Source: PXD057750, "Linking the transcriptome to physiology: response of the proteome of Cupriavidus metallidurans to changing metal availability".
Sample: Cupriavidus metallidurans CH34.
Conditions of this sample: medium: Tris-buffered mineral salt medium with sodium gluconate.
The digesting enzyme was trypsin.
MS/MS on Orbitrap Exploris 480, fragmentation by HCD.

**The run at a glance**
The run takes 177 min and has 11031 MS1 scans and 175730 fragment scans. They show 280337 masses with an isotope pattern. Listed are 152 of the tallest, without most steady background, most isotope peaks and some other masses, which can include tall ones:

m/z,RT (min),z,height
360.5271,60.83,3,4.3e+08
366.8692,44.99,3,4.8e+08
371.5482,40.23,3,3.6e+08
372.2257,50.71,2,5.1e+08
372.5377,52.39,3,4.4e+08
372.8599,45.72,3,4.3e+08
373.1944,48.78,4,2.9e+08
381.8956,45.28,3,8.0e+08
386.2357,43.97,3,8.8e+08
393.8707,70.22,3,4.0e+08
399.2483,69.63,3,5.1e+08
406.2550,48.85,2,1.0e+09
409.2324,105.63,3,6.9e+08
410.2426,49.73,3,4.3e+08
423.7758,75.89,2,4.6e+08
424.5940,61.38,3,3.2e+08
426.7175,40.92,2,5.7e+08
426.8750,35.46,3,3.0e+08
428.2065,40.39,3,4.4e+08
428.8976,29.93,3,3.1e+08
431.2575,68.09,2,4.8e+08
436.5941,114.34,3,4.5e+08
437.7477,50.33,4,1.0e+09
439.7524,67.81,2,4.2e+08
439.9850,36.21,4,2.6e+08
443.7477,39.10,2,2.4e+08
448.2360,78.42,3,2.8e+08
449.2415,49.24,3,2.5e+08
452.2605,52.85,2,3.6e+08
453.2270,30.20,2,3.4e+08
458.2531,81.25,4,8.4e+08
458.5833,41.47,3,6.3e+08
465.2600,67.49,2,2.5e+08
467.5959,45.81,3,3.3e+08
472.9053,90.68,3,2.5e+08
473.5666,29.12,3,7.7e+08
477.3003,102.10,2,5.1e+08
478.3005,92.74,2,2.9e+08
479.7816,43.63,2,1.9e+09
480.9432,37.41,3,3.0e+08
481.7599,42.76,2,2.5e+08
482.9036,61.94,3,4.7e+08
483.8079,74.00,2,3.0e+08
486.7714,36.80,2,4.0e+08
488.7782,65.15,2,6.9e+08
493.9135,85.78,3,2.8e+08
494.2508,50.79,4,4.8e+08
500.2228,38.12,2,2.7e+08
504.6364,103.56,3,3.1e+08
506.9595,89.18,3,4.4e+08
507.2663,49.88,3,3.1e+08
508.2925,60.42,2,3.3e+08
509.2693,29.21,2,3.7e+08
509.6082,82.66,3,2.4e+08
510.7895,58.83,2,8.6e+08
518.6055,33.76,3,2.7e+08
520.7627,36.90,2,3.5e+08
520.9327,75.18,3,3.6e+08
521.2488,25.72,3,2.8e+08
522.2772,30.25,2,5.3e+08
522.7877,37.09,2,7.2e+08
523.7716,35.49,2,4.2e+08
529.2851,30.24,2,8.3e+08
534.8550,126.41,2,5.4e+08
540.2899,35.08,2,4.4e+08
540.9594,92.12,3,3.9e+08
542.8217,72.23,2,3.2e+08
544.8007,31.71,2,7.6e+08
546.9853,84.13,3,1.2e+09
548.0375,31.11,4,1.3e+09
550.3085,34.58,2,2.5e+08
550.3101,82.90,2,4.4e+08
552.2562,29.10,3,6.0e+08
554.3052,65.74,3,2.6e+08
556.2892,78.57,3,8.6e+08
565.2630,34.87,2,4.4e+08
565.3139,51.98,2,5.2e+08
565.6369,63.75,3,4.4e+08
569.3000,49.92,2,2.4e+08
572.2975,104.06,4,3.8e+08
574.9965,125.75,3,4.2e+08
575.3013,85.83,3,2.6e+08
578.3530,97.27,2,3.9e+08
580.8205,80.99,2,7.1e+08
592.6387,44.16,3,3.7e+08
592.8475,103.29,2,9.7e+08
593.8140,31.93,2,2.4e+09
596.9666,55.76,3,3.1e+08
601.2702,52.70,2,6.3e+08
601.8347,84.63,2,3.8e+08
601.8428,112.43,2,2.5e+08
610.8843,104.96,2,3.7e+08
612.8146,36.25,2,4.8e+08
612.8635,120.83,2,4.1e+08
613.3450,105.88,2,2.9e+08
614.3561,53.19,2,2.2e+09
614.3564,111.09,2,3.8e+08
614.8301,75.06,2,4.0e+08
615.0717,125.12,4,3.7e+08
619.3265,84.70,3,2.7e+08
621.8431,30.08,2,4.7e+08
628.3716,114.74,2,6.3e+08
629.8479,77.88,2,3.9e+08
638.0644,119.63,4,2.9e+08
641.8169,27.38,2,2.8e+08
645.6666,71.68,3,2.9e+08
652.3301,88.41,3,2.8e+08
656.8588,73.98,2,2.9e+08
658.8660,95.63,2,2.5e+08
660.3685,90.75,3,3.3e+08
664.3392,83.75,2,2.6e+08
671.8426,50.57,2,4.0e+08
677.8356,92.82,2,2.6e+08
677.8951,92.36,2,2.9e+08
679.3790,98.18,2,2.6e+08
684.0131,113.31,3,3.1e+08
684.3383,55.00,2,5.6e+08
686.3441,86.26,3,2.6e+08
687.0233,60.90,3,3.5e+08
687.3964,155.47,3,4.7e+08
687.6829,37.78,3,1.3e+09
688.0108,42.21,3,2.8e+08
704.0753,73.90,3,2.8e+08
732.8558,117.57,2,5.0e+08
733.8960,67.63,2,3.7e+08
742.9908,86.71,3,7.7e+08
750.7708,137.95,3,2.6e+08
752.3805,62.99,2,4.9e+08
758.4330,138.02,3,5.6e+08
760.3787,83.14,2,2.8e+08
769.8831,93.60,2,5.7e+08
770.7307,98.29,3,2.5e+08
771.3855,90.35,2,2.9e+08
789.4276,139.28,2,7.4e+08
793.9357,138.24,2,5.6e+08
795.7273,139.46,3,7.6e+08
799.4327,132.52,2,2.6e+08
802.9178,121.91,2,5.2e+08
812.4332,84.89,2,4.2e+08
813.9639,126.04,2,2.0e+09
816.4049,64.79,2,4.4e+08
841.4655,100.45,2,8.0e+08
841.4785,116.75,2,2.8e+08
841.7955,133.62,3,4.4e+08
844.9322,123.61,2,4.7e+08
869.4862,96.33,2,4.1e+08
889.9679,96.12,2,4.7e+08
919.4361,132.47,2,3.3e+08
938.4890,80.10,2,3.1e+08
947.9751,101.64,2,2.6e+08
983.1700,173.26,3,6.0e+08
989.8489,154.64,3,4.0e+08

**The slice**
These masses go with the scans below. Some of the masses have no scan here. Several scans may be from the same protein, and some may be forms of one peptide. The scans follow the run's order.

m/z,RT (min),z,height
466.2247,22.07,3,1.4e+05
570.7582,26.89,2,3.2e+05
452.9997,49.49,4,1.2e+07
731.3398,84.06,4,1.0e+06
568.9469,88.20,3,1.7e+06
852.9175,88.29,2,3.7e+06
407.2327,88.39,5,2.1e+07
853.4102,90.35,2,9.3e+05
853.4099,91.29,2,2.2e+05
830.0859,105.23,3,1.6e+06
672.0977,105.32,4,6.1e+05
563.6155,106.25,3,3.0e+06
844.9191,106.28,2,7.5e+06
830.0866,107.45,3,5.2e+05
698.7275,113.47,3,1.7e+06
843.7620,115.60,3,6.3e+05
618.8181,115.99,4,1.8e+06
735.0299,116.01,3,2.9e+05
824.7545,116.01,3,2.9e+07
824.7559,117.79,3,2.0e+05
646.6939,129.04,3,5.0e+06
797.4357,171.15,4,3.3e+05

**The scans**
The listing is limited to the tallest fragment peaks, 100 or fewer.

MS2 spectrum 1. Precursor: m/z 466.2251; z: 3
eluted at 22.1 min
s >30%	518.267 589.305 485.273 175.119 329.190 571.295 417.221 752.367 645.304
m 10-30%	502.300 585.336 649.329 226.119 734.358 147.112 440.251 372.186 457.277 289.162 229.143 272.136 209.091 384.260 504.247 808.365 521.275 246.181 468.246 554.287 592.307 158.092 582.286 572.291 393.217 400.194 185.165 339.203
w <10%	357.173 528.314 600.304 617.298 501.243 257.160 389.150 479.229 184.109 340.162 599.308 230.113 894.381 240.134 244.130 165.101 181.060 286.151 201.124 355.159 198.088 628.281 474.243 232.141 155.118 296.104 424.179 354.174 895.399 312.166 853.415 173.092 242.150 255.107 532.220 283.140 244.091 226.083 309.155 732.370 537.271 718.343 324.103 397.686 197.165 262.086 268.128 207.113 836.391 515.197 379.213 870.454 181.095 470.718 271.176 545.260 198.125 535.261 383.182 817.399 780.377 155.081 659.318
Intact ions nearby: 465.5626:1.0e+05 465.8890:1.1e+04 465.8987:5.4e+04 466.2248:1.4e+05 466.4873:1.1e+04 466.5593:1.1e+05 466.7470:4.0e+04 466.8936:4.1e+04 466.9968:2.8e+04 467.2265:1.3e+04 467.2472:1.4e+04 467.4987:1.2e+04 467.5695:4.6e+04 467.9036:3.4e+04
Peptide call: KQDIC[Carbamidomethyl]YATQNR
Certainty: very strong, 99%
Fragment assignments: 175.12 is y1 | 289.16 is y2 | 417.22 is y3 | 518.27 is y4 | 589.31 is y5 | 752.37 is y6 | 257.16 is b2 | 372.19 is b3 | 485.27 is b4 | 645.30 is b5 | 808.37 is b6 | 158.09 is y1-NH3 | 272.14 is y2-NH3 | 400.19 is y3-NH3 | 501.24 is y4-NH3 | 571.30 is y5-H2O | 286.15 is y5-H2O++ | 734.36 is y6-H2O | 894.38 is y7-H2O | 240.13 is b2-NH3 | 354.17 is b3-H2O | 355.16 is b3-NH3 | 468.25 is b4-NH3 | 628.28 is b5-NH3 | 457.28 is a4 | 155.08 is int AT-H2O | 173.09 is int AT | 230.11 is int TQ | 244.09 is int QD | 296.10 is int C[Carbamidomethyl]Y-CO | 324.10 is int C[Carbamidomethyl]Y | 389.15 is int DIC[Carbamidomethyl]
Apparently also in the isolation window: DKLQNM[Oxidation]GAQM[Oxidation]VK (3+), giving 147.11 is y1 | 244.13 is b2 | 246.18 is y2 | 393.22 is y3 | 521.28 is y4 | 592.31 is y5 | 649.33 is y6

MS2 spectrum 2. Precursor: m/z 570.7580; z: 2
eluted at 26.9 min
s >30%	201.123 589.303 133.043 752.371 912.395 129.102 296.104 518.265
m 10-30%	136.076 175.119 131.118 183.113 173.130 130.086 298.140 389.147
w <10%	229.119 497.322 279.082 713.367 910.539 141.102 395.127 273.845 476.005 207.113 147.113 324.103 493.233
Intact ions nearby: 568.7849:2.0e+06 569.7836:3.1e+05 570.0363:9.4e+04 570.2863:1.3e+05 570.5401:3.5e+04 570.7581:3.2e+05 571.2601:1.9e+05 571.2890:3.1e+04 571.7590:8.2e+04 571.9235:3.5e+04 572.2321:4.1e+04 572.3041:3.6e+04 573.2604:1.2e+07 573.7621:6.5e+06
Against scan 1, the neutral mass is about 256.15 Da lighter. Shared peaks include scan 1's y1, y4, y5 and y6. Shifted by that mass: scan 1's b4 to 229.12 (b2 here), b5 to 389.15 (b3 here).
Peptide call: DIC[Carbamidomethyl]YATQNR
Certainty: very strong, 99%
Fragment assignments: 175.12 is y1 | 518.27 is y4 | 589.30 is y5 | 752.37 is y6 | 912.40 is y7 | 229.12 is b2 | 389.15 is b3 | 201.12 is a2 | 296.10 is int C[Carbamidomethyl]Y-CO | 324.10 is int C[Carbamidomethyl]Y | 133.04 is Imm-C(cam) | 136.08 is Imm-Y

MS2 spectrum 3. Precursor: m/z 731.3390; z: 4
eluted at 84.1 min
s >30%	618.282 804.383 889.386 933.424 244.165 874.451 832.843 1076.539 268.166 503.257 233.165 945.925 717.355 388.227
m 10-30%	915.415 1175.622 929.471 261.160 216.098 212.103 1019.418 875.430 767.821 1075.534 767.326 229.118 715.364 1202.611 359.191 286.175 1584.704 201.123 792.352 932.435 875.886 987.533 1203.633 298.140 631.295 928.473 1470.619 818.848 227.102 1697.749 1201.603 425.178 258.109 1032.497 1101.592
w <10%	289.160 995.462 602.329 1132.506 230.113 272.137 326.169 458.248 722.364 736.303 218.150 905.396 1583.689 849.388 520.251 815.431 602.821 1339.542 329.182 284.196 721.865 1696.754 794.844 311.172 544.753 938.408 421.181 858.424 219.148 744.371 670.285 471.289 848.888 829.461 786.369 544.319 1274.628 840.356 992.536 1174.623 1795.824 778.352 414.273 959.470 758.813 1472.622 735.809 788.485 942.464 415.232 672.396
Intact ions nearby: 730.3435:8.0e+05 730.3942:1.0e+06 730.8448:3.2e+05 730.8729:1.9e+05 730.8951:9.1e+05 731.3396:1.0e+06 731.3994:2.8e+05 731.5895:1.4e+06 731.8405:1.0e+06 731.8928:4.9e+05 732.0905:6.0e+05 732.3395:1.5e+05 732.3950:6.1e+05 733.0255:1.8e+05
Peptide call: GHPEVEGTMGQSEHGMLLVESVDDVNR
Certainty: very strong, 99%
Fragment assignments: 289.16 is y2 | 388.23 is y3 | 503.26 is y4 | 618.28 is y5 | 717.36 is y6 | 804.38 is y7 | 933.42 is y8 | 1032.50 is y9 | 421.18 is b4 | 520.25 is b5 | 938.41 is b9 | 1339.54 is b13 | 670.29 is b13++ | 767.33 is b15++ | 832.84 is b16++ | 889.39 is b17++ | 945.93 is b18++ | 995.46 is b19++ | 272.14 is y2-NH3 | 786.37 is y7-H2O | 915.42 is y8-H2O | 715.36 is y13-NH3++ | 758.81 is b15-NH3++ | 326.17 is int PEV | 767.82 is b15++ iso1
Apparently also in the isolation window: VSVVFNVDEGPVAK (2+), giving 218.15 is y2 | 286.18 is b3 | 414.27 is y4 | 471.29 is y5 | 928.47 is y9 | 1075.53 is y10

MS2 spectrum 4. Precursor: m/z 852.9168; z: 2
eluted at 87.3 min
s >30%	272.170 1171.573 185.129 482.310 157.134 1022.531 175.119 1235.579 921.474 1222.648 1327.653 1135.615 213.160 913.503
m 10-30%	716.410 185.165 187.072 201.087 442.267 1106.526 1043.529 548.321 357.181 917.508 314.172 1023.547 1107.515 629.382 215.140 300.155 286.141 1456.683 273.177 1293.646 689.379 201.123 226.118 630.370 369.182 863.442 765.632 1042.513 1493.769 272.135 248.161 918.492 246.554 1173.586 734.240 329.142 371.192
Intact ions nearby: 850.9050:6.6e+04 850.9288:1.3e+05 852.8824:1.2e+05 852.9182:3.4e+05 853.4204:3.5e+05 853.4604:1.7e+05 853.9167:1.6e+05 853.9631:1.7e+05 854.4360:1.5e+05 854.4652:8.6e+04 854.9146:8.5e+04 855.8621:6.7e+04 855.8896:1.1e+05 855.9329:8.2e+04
Peptide call: ALEGVEENM[Oxidation]SFPLPR
Certainty: very strong, 99%
Fragment assignments: 175.12 is y1 | 272.17 is y2 | 482.31 is y4 | 629.38 is y5 | 716.41 is y6 | 863.44 is y7 | 1106.53 is y9 | 1235.58 is y10 | 185.13 is b2 | 314.17 is b3 | 371.19 is b4 | 1171.57 is y10-CH4SO | 157.13 is a2 | 286.14 is int EGV | 300.16 is int LEG

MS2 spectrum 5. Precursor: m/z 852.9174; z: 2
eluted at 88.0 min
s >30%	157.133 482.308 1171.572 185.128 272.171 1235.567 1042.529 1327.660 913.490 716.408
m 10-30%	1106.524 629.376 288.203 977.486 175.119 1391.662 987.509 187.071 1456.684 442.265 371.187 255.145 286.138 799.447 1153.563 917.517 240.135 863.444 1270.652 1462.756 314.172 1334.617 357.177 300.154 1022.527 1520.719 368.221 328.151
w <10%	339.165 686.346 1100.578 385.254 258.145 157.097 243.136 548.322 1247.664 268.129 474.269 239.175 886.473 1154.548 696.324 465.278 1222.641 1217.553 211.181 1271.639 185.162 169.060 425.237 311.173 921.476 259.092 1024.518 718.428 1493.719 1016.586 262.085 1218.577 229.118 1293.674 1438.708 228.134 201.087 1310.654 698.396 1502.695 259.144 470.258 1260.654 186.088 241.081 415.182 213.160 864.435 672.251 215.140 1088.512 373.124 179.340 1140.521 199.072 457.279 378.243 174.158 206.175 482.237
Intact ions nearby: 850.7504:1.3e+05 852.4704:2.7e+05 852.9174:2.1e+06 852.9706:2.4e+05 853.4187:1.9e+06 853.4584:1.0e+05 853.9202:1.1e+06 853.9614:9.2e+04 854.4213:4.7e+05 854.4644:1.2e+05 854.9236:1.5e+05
Same precursor as scan 4. Shared peaks include scan 4's y1, y2, y4, y5, y6, y7, y9 and y10.
Peptide call: ALEGVEENM[Oxidation]SFPLPR
Certainty: very strong, 99%
Fragment assignments: 175.12 is y1 | 272.17 is y2 | 385.25 is y3 | 482.31 is y4 | 629.38 is y5 | 716.41 is y6 | 863.44 is y7 | 977.49 is y8 | 1106.52 is y9 | 1235.57 is y10 | 1391.66 is y12 | 696.32 is y12++ | 1520.72 is y13 | 185.13 is b2 | 314.17 is b3 | 371.19 is b4 | 470.26 is b5 | 255.15 is y2-NH3 | 465.28 is y4-NH3 | 698.40 is y6-H2O | 799.45 is y7-CH4SO | 913.49 is y8-CH4SO | 1042.53 is y9-CH4SO | 1088.51 is y9-H2O | 1171.57 is y10-CH4SO | 1217.55 is y10-H2O | 1327.66 is y12-CH4SO | 1502.70 is y13-H2O | 157.13 is a2 | 442.27 is a5 | 157.10 is int GV | 169.06 is int EG-H2O | 187.07 is int EG | 215.14 is int LE-CO | 229.12 is int VE | 241.08 is int EE-H2O | 243.14 is int LE | 259.09 is int EE | 262.09 is int NM[Oxidation] | 268.13 is int EGV-H2O | 286.14 is int EGV | 300.15 is int LEG | 415.18 is int EGVE

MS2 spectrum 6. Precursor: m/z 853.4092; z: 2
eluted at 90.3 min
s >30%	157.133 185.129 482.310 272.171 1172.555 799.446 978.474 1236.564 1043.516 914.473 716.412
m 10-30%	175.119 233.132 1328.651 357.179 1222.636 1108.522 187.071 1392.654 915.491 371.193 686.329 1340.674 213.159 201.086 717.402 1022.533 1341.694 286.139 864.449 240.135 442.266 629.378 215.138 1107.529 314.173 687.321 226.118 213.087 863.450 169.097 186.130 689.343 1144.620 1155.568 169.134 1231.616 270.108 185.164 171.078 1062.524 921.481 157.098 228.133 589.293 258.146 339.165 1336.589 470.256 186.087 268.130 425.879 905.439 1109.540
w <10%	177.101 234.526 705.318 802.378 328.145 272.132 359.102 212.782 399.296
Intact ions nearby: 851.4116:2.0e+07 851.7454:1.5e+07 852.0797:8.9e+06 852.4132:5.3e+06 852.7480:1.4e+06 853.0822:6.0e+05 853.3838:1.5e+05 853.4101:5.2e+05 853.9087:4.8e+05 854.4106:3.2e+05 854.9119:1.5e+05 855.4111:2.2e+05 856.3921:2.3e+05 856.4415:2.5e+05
Compared with scan 5, the neutral mass is about 0.98 Da heavier. The peaks in common include scan 5's b4, b5, y1, y2, y4, y5, y6 and y7. Moved by the same mass: that scan's y8 to 978.47, y9 to 1107.53, y10 to 1236.56, y12 to 1392.65.
Peptide call: ALEGVEEN[Deamidated]M[Oxidation]SFPLPR
Certainty: very strong, 99%
Fragment assignments: 175.12 is y1 | 272.17 is y2 | 482.31 is y4 | 629.38 is y5 | 716.41 is y6 | 863.45 is y7 | 978.47 is y8 | 1107.53 is y9 | 1236.56 is y10 | 1392.65 is y12 | 185.13 is b2 | 314.17 is b3 | 371.19 is b4 | 470.26 is b5 | 799.45 is y7-CH4SO | 914.47 is y8-CH4SO | 1043.52 is y9-CH4SO | 1172.56 is y10-CH4SO | 1328.65 is y12-CH4SO | 157.13 is a2 | 442.27 is a5 | 268.13 is int EGV-H2O | 286.14 is int EGV | 186.13 is b2 iso1

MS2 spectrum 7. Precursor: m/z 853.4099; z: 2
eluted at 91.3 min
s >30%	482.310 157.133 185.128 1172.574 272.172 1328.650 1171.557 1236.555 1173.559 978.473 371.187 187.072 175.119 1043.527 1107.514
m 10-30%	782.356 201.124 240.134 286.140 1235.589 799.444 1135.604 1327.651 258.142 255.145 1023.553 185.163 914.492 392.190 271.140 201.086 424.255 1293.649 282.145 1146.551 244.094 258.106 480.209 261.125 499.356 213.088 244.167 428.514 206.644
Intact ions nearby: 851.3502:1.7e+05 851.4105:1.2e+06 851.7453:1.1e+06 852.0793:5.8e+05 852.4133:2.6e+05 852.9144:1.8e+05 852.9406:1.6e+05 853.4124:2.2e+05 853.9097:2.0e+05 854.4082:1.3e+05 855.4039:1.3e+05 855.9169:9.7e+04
The same precursor as scan 6. The peaks in common include that scan's b2, y1, y2, y4, y8, y9 and y10.
Peptide call: ALEGVEEN[Deamidated]M[Oxidation]SFPLPR
Certainty: strong, 95%
Fragment assignments: 175.12 is y1 | 272.17 is y2 | 482.31 is y4 | 978.47 is y8 | 1107.51 is y9 | 1236.56 is y10 | 185.13 is b2 | 255.15 is y2-NH3 | 799.44 is y7-CH4SO | 1328.65 is y12-CH4SO | 157.13 is a2 | 286.14 is int EGV

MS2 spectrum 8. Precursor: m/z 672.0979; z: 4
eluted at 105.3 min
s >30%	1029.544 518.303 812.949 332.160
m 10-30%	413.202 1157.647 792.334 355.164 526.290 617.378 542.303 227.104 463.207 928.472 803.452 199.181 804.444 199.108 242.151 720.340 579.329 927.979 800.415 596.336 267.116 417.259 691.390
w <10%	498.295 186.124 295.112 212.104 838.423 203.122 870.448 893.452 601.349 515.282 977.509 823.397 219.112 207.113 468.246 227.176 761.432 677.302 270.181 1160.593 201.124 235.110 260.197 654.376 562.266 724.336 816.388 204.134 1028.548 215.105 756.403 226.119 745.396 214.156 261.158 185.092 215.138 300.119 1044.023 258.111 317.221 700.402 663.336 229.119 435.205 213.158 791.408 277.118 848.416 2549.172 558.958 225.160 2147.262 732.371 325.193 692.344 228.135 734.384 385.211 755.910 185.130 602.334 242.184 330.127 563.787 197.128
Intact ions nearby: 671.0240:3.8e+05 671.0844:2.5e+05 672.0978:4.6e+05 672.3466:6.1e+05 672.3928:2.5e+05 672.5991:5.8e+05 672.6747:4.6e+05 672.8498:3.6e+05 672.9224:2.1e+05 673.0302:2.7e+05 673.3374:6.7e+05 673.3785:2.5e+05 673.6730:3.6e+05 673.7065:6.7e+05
Peptide call: LGVPAYMVDDPEQLKPEWVTGK[Carbamidomethyl]R
Certainty: moderate, 70%
Alternatives: other - very weak, 30%
Fragment assignments: 417.26 is y3 | 518.30 is y4 | 617.38 is y5 | 803.45 is y6 | 1029.54 is y8 | 515.28 is y8++ | 1157.65 is y9 | 579.33 is y9++ | 812.95 is y13++ | 542.30 is y13+++ | 870.45 is y14++ | 927.98 is y15++ | 977.51 is y16++ | 270.18 is b3 | 732.37 is b7 | 691.39 is y11-NH3++ | 755.91 is y12-NH3++ | 804.44 is y13-NH3++ | 928.47 is b9-H2O | 242.18 is a3 | 332.16 is int PAY | 355.16 is int PEQ | 468.25 is int PEQL | 677.30 is int PAYMVD

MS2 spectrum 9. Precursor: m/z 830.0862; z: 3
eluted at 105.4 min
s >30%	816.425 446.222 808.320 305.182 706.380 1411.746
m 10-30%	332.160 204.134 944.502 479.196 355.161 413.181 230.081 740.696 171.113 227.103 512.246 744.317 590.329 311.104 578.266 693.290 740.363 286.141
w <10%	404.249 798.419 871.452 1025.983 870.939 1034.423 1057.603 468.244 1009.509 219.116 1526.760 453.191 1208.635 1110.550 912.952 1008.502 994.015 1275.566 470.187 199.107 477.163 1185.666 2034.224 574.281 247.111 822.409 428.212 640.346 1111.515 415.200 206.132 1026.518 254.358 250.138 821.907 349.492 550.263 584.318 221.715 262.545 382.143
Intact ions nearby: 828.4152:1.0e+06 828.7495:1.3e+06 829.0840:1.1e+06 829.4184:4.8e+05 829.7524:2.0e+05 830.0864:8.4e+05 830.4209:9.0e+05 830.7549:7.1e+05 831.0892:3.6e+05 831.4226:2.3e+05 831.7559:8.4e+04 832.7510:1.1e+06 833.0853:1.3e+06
Peptide call: LGVPAYM[Oxidation]VDDPEQLKPEWVTGK
Certainty: very strong, 99%
Fragment assignments: 204.13 is y2 | 305.18 is y3 | 404.25 is y4 | 590.33 is y5 | 816.43 is y7 | 944.50 is y8 | 1057.60 is y9 | 1185.67 is y10 | 1411.75 is y12 | 706.38 is y12++ | 1526.76 is y13 | 870.94 is y15++ | 1025.98 is y17++ | 740.36 is y19+++ | 171.11 is b2 | 798.42 is y7-H2O | 584.32 is y10-H2O++ | 1110.55 is b11-CH4SO | 332.16 is int PAY | 355.16 is int PEQ | 382.14 is int AYM[Oxidation] | 413.18 is int PEW | 415.20 is int EWV | 468.24 is int PEQL | 470.19 is int DPEQ | 477.16 is int M[Oxidation]VDD | 479.20 is int PAYM[Oxidation] | 512.25 is int PEWV | 578.27 is int PAYM[Oxidation]V | 693.29 is int PAYM[Oxidation]VD | 740.70 is y19+++ iso1

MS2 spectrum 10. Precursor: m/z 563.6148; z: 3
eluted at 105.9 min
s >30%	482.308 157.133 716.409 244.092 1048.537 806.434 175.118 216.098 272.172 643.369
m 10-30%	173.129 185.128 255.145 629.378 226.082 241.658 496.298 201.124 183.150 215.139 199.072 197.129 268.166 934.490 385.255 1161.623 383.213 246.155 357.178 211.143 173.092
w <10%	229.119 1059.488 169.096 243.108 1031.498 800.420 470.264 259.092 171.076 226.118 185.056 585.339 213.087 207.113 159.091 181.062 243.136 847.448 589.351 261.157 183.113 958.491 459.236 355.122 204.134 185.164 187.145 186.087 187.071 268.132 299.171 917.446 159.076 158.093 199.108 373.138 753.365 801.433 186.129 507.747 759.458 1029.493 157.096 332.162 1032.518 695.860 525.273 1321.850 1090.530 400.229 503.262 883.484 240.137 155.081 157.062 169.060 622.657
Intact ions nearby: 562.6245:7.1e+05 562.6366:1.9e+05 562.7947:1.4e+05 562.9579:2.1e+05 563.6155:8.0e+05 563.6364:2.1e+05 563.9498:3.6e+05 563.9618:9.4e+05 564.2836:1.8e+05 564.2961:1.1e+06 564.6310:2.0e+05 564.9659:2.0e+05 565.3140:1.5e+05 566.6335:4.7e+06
Against scan 4, this peptide measures about 16.00 Da lighter. The peaks in common include that scan's b2, y1, y2, y4, y5 and y6. Moved by the same mass: scan 4's y7 to 847.45, y9 to 1090.53.
Peptide call: ALEGVEENMSFPLPR
Certainty: very strong, 99%
Fragment assignments: 175.12 is y1 | 272.17 is y2 | 385.26 is y3 | 482.31 is y4 | 241.66 is y4++ | 629.38 is y5 | 716.41 is y6 | 847.45 is y7 | 1090.53 is y9 | 185.13 is b2 | 470.26 is b5 | 158.09 is y1-NH3 | 255.15 is y2-NH3 | 157.13 is a2 | 332.16 is int SFP | 355.12 is int EEN-H2O | 373.14 is int EEN

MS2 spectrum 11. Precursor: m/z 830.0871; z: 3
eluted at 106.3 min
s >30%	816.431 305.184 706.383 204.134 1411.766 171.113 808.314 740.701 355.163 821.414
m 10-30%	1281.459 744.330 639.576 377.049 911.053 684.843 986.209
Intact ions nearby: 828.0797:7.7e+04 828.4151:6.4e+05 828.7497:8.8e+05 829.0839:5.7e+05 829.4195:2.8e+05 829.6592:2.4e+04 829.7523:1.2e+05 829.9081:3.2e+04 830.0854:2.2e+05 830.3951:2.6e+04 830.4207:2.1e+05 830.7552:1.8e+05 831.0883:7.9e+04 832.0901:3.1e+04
The same precursor as scan 9. Shared peaks include scan 9's b2, y2, y3, y7, y12 and y12++.
Peptide call: LGVPAYM[Oxidation]VDDPEQLKPEWVTGK
Certainty: strong, 90%
Fragment assignments: 204.13 is y2 | 305.18 is y3 | 816.43 is y7 | 1411.77 is y12 | 706.38 is y12++ | 821.41 is y14++ | 171.11 is b2 | 355.16 is int PEQ

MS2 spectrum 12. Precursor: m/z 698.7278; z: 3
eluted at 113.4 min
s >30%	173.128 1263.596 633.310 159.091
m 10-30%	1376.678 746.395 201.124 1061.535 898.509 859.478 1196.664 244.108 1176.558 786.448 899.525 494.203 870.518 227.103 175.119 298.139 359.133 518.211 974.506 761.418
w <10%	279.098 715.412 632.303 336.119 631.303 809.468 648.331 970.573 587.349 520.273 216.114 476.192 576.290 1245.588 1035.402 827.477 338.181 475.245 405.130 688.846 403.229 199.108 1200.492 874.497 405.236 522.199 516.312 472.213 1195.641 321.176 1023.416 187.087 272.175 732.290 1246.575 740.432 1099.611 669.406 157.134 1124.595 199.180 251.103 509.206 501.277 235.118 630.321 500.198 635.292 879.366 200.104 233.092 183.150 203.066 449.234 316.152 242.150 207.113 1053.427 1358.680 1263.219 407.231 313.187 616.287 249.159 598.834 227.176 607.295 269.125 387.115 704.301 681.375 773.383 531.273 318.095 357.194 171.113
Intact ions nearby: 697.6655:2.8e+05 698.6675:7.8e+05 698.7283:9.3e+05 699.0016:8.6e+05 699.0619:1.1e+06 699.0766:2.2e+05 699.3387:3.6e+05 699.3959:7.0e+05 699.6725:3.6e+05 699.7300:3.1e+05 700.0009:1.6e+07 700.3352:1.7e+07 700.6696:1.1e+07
Peptide call: RIGLTAGASAPEALAQAIVER
Certainty: very strong, 99%
Fragment assignments: 175.12 is y1 | 403.23 is y3 | 516.31 is y4 | 587.35 is y5 | 715.41 is y6 | 786.45 is y7 | 899.53 is y8 | 970.57 is y9 | 1099.61 is y10 | 1196.66 is y11 | 598.83 is y11++ | 669.41 is b7 | 740.43 is b8 | 827.48 is b9 | 898.51 is b10 | 1124.60 is b12 | 1195.64 is b13 | 809.47 is b9-H2O | 405.24 is b9-H2O++ | 681.38 is b15-H2O++ | 870.52 is a10

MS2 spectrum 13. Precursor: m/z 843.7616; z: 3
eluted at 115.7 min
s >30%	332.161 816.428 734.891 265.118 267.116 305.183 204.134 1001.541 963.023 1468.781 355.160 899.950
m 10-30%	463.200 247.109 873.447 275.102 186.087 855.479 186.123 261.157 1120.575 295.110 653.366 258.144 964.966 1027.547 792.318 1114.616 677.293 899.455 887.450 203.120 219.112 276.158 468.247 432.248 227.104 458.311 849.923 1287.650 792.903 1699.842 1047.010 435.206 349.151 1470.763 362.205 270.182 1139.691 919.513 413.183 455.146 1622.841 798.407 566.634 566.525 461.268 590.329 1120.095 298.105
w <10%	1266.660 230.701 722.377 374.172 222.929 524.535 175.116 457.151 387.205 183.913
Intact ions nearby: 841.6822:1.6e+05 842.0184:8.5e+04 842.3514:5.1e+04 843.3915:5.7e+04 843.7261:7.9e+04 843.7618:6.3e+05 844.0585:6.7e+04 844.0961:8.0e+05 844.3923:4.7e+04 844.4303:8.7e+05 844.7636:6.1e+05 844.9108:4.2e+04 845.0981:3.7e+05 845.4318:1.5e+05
Relative to scan 11, this peptide measures about 41.02 Da heavier. Shared peaks include scan 11's y2, y3 and y7.
Peptide call: LGVPAYMVDDPEQLK[Carbamidomethyl]PEWVTGK
Certainty: moderate, 75%
Alternatives: other - very weak, 25%
Fragment assignments: 204.13 is y2 | 305.18 is y3 | 590.33 is y5 | 816.43 is y7 | 1001.54 is y8 | 1114.62 is y9 | 1468.78 is y12 | 734.89 is y12++ | 849.92 is y14++ | 899.46 is y15++ | 964.97 is y16++ | 270.18 is b3 | 186.12 is y2-H2O | 798.41 is y7-H2O | 258.14 is int VTG | 332.16 is int PAY | 355.16 is int PEQ | 387.21 is int WVT | 413.18 is int PEW | 463.20 is int PAYM | 468.25 is int PEQL | 653.37 is int PEQLK[Carbamidomethyl] | 677.29 is int PAYMVD | 899.95 is y15++ iso1

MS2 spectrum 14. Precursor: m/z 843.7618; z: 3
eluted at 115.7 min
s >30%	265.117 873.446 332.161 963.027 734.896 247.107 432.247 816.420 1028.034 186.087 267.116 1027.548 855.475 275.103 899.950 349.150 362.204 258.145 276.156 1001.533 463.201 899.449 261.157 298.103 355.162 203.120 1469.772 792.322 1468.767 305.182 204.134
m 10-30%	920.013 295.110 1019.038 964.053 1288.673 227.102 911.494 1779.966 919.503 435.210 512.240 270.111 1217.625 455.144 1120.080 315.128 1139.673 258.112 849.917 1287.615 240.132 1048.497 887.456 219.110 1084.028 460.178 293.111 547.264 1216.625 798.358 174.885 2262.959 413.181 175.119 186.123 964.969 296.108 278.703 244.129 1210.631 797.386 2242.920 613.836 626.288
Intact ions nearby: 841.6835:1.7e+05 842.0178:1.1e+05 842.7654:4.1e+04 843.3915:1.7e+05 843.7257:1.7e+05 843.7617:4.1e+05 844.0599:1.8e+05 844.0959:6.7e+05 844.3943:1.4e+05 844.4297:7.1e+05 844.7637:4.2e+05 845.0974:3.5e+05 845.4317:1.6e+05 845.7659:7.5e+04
Peptide call: LGVPAYMVDDPEQLKPEWVTGK[Carbamidomethyl]
Certainty: very weak, 35%
Alternatives: other - moderate, 65%
Fragment assignments: 204.13 is y1 | 261.16 is y2 | 362.20 is y3 | 873.45 is y7 | 1001.53 is y8 | 1468.77 is y12 | 734.90 is y12++ | 849.92 is y14++ | 899.45 is y15++ | 964.97 is y16++ | 1287.62 is b12 | 186.12 is y1-H2O | 244.13 is y2-NH3 | 899.95 is y15++ iso1 | 1469.77 is y12 iso1

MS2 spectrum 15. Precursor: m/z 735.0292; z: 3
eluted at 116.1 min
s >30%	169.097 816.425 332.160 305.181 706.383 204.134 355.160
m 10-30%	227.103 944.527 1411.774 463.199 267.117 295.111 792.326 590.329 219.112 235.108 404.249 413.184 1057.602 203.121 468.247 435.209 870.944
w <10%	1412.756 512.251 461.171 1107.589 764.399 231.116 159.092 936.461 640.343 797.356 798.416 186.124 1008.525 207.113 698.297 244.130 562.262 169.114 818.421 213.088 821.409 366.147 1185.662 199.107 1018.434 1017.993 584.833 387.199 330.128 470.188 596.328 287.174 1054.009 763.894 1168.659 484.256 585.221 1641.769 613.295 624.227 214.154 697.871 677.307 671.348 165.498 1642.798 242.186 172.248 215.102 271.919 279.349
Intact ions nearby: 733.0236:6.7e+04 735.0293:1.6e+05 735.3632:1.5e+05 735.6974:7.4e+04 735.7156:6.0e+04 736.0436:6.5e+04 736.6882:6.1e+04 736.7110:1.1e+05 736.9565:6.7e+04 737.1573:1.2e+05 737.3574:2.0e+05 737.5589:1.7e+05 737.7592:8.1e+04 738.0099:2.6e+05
Compared with scan 9, the neutral mass is about 285.17 Da lighter. The peaks in common include that scan's y3, y4, y5, y7, y9, y10, y12++ and y15++.
Peptide call: PAYMVDDPEQLKPEWVTGK
Certainty: very strong, 99%
Fragment assignments: 204.13 is y2 | 305.18 is y3 | 404.25 is y4 | 590.33 is y5 | 816.43 is y7 | 944.53 is y8 | 1057.60 is y9 | 1185.66 is y10 | 706.38 is y12++ | 763.89 is y13++ | 821.41 is y14++ | 870.94 is y15++ | 936.46 is y16++ | 1017.99 is y17++ | 169.10 is b2 | 332.16 is b3 | 463.20 is b4 | 792.33 is b7 | 186.12 is y2-H2O | 287.17 is y3-H2O | 798.42 is y7-H2O | 697.87 is y12-NH3++ | 435.21 is a4 | 199.11 is int PE-CO | 203.12 is int MV-CO | 207.11 is int AY-CO | 213.09 is int DP | 215.10 is int VD | 227.10 is int PE | 231.12 is int MV | 235.11 is int AY | 242.19 is int LK | 267.12 is int YM-CO | 295.11 is int YM | 330.13 is int VDD | 355.16 is int PEQ | 366.15 is int AYM | 387.20 is int WVT | 413.18 is int PEW | 461.17 is int MVDD | 468.25 is int PEQL | 470.19 is int DPEQ | 512.25 is int PEWV | 613.30 is int PEWVT | 159.09 is Imm-W

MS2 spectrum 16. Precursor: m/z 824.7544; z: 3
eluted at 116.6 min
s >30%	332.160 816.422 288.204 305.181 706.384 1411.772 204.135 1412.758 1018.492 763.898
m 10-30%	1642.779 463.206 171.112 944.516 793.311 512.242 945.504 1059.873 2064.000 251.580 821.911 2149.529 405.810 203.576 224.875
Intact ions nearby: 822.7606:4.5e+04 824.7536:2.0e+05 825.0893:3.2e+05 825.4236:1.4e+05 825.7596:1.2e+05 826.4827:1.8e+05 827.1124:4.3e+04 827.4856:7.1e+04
Compared with scan 9, the neutral mass is about 16.00 Da lighter. The peaks in common include that scan's b2, y2, y3, y7, y8, y12 and y12++.
Peptide call: LGVPAYMVDDPEQLKPEWVTGK
Certainty: strong, 90%
Fragment assignments: 204.14 is y2 | 305.18 is y3 | 816.42 is y7 | 944.52 is y8 | 1411.77 is y12 | 706.38 is y12++ | 763.90 is y13++ | 171.11 is b2 | 332.16 is int PAY

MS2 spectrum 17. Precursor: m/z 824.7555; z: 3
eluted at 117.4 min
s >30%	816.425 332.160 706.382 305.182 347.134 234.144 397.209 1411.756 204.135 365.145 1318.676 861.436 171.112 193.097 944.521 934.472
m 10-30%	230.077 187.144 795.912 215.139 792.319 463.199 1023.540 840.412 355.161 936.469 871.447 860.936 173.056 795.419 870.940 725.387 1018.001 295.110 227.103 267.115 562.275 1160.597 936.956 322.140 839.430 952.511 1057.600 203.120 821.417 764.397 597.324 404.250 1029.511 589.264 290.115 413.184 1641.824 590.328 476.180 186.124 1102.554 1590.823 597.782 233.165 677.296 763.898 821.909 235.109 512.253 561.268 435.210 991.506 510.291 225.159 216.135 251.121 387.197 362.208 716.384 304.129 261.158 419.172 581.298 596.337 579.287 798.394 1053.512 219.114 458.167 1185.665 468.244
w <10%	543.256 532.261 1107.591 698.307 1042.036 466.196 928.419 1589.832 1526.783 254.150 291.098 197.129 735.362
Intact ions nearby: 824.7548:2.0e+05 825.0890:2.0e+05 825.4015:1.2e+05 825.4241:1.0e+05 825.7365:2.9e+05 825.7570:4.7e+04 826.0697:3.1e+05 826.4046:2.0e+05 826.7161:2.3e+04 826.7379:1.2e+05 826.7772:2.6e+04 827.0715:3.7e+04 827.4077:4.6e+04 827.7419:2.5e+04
The same precursor as scan 16. The peaks in common include scan 16's b2, y2, y3, y7, y8, y12, y12++ and y13++.
Peptide call: LGVPAYMVDDPEQLKPEWVTGK
Certainty: very strong, 99%
Fragment assignments: 204.14 is y2 | 305.18 is y3 | 404.25 is y4 | 590.33 is y5 | 816.43 is y7 | 944.52 is y8 | 1057.60 is y9 | 1185.67 is y10 | 1411.76 is y12 | 706.38 is y12++ | 1526.78 is y13 | 763.90 is y13++ | 1641.82 is y14 | 821.42 is y14++ | 870.94 is y15++ | 936.47 is y16++ | 1018.00 is y17++ | 1053.51 is y18++ | 171.11 is b2 | 186.12 is y2-H2O | 254.15 is int GVP | 332.16 is int PAY | 355.16 is int PEQ | 413.18 is int PEW | 463.20 is int PAYM | 468.24 is int PEQL | 512.25 is int PEWV | 596.34 is int PEQLK | 677.30 is int PAYMVD | 764.40 is y13++ iso1 | 871.45 is y15++ iso1

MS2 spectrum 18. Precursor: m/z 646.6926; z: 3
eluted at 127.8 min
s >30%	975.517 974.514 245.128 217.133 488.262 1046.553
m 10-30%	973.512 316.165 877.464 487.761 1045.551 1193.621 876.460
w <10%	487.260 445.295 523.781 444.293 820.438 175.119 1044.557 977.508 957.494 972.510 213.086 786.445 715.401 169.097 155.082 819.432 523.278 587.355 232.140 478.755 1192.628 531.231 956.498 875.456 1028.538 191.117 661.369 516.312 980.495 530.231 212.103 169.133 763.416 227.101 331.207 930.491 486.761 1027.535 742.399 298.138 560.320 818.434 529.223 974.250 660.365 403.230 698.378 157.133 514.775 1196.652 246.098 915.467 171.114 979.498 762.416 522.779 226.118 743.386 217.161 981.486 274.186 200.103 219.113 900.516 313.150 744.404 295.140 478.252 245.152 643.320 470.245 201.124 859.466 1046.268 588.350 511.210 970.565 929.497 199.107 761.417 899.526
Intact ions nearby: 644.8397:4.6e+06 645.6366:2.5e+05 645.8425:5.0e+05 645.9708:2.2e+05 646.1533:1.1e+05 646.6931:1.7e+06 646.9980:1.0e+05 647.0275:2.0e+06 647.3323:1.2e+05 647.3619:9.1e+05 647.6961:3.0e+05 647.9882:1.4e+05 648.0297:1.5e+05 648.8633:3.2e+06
Relative to scan 12, this peptide measures about 156.11 Da lighter. The peaks in common include that scan's y3, y4, y5, y6, y7, y8, y9 and y11. Shifted by that mass: that scan's b10 to 742.40 (b9 here).
Peptide call: IGLTAGASAPEALAQAIVER
Certainty: strong, 90%
Fragment assignments: 175.12 is y1 | 403.23 is y3 | 516.31 is y4 | 587.36 is y5 | 715.40 is y6 | 786.45 is y7 | 899.53 is y8 | 970.57 is y9 | 1196.65 is y11 | 171.11 is b2 | 742.40 is b9 | 698.38 is y6-NH3 | 819.43 is y17-NH3++

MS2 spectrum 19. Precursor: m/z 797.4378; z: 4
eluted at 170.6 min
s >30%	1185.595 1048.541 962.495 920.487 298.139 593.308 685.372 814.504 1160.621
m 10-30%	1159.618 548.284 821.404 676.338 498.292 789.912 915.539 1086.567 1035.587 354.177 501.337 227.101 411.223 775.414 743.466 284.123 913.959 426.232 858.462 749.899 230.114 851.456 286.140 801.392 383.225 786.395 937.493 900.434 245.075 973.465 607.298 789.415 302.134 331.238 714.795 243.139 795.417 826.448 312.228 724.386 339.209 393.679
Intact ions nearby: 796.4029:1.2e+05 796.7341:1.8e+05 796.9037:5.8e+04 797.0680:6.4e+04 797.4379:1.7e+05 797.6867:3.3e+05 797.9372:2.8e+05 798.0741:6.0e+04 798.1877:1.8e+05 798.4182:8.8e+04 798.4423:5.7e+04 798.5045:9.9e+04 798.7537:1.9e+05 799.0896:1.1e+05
Peptide call: LVVADPQQLAYVTQTTLSVDETAEIVAALK
Certainty: strong, 90%
Fragment assignments: 331.24 is y3 | 501.34 is y5 | 743.47 is y7 | 814.50 is y8 | 915.54 is y9 | 1159.62 is y11 | 312.23 is b3 | 498.29 is b5 | 851.46 is b8 | 1035.59 is b10 | 1160.62 is y11 iso1

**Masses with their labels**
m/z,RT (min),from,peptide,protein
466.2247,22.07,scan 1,KQDIC[Carbamidomethyl]YATQNR,ispH
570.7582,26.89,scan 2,DIC[Carbamidomethyl]YATQNR,ispH
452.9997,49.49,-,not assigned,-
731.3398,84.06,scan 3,GHPEVEGTMGQSEHGMLLVESVDDVNR,ispH
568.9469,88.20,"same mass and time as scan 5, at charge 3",ALEGVEENM[Oxidation]SFPLPR,ispH
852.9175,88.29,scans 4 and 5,ALEGVEENM[Oxidation]SFPLPR,ispH
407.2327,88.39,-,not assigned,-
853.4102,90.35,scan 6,ALEGVEEN[Deamidated]M[Oxidation]SFPLPR,ispH
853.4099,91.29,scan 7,ALEGVEEN[Deamidated]M[Oxidation]SFPLPR,ispH
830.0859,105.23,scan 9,LGVPAYM[Oxidation]VDDPEQLKPEWVTGK,ispH
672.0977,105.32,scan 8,LGVPAYMVDDPEQLKPEWVTGK[Carbamidomethyl]R (uncertain),"ispH, if the peptide is right"
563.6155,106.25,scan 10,ALEGVEENMSFPLPR,ispH
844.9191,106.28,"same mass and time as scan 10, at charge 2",ALEGVEENMSFPLPR,ispH
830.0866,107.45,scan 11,LGVPAYM[Oxidation]VDDPEQLKPEWVTGK,ispH
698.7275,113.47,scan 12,RIGLTAGASAPEALAQAIVER,ispH
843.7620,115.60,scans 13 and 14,LGVPAYMVDDPEQLK[Carbamidomethyl]PEWVTGK (uncertain),"ispH, if the peptide is right"
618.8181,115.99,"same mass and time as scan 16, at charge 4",LGVPAYMVDDPEQLKPEWVTGK,ispH
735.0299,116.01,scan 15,PAYMVDDPEQLKPEWVTGK,ispH
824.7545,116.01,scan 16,LGVPAYMVDDPEQLKPEWVTGK,ispH
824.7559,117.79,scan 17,LGVPAYMVDDPEQLKPEWVTGK,ispH
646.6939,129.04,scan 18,IGLTAGASAPEALAQAIVER,ispH
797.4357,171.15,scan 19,LVVADPQQLAYVTQTTLSVDETAEIVAALK,ispH

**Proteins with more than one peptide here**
- Scans 1, 2, 3, 4, 5, 6, 7, 9, 10, 11, 12, 15, 16, 17, 18 and 19: 9 peptides of 4-hydroxy-3-methylbut-2-enyl diphosphate reductase (ispH, Q1LJD5). These scans cover residues 141-197, 208-218, 253-274, 276-296 and 307-321 of its 330 residues. Scans 8, 13 and 14 may belong here too.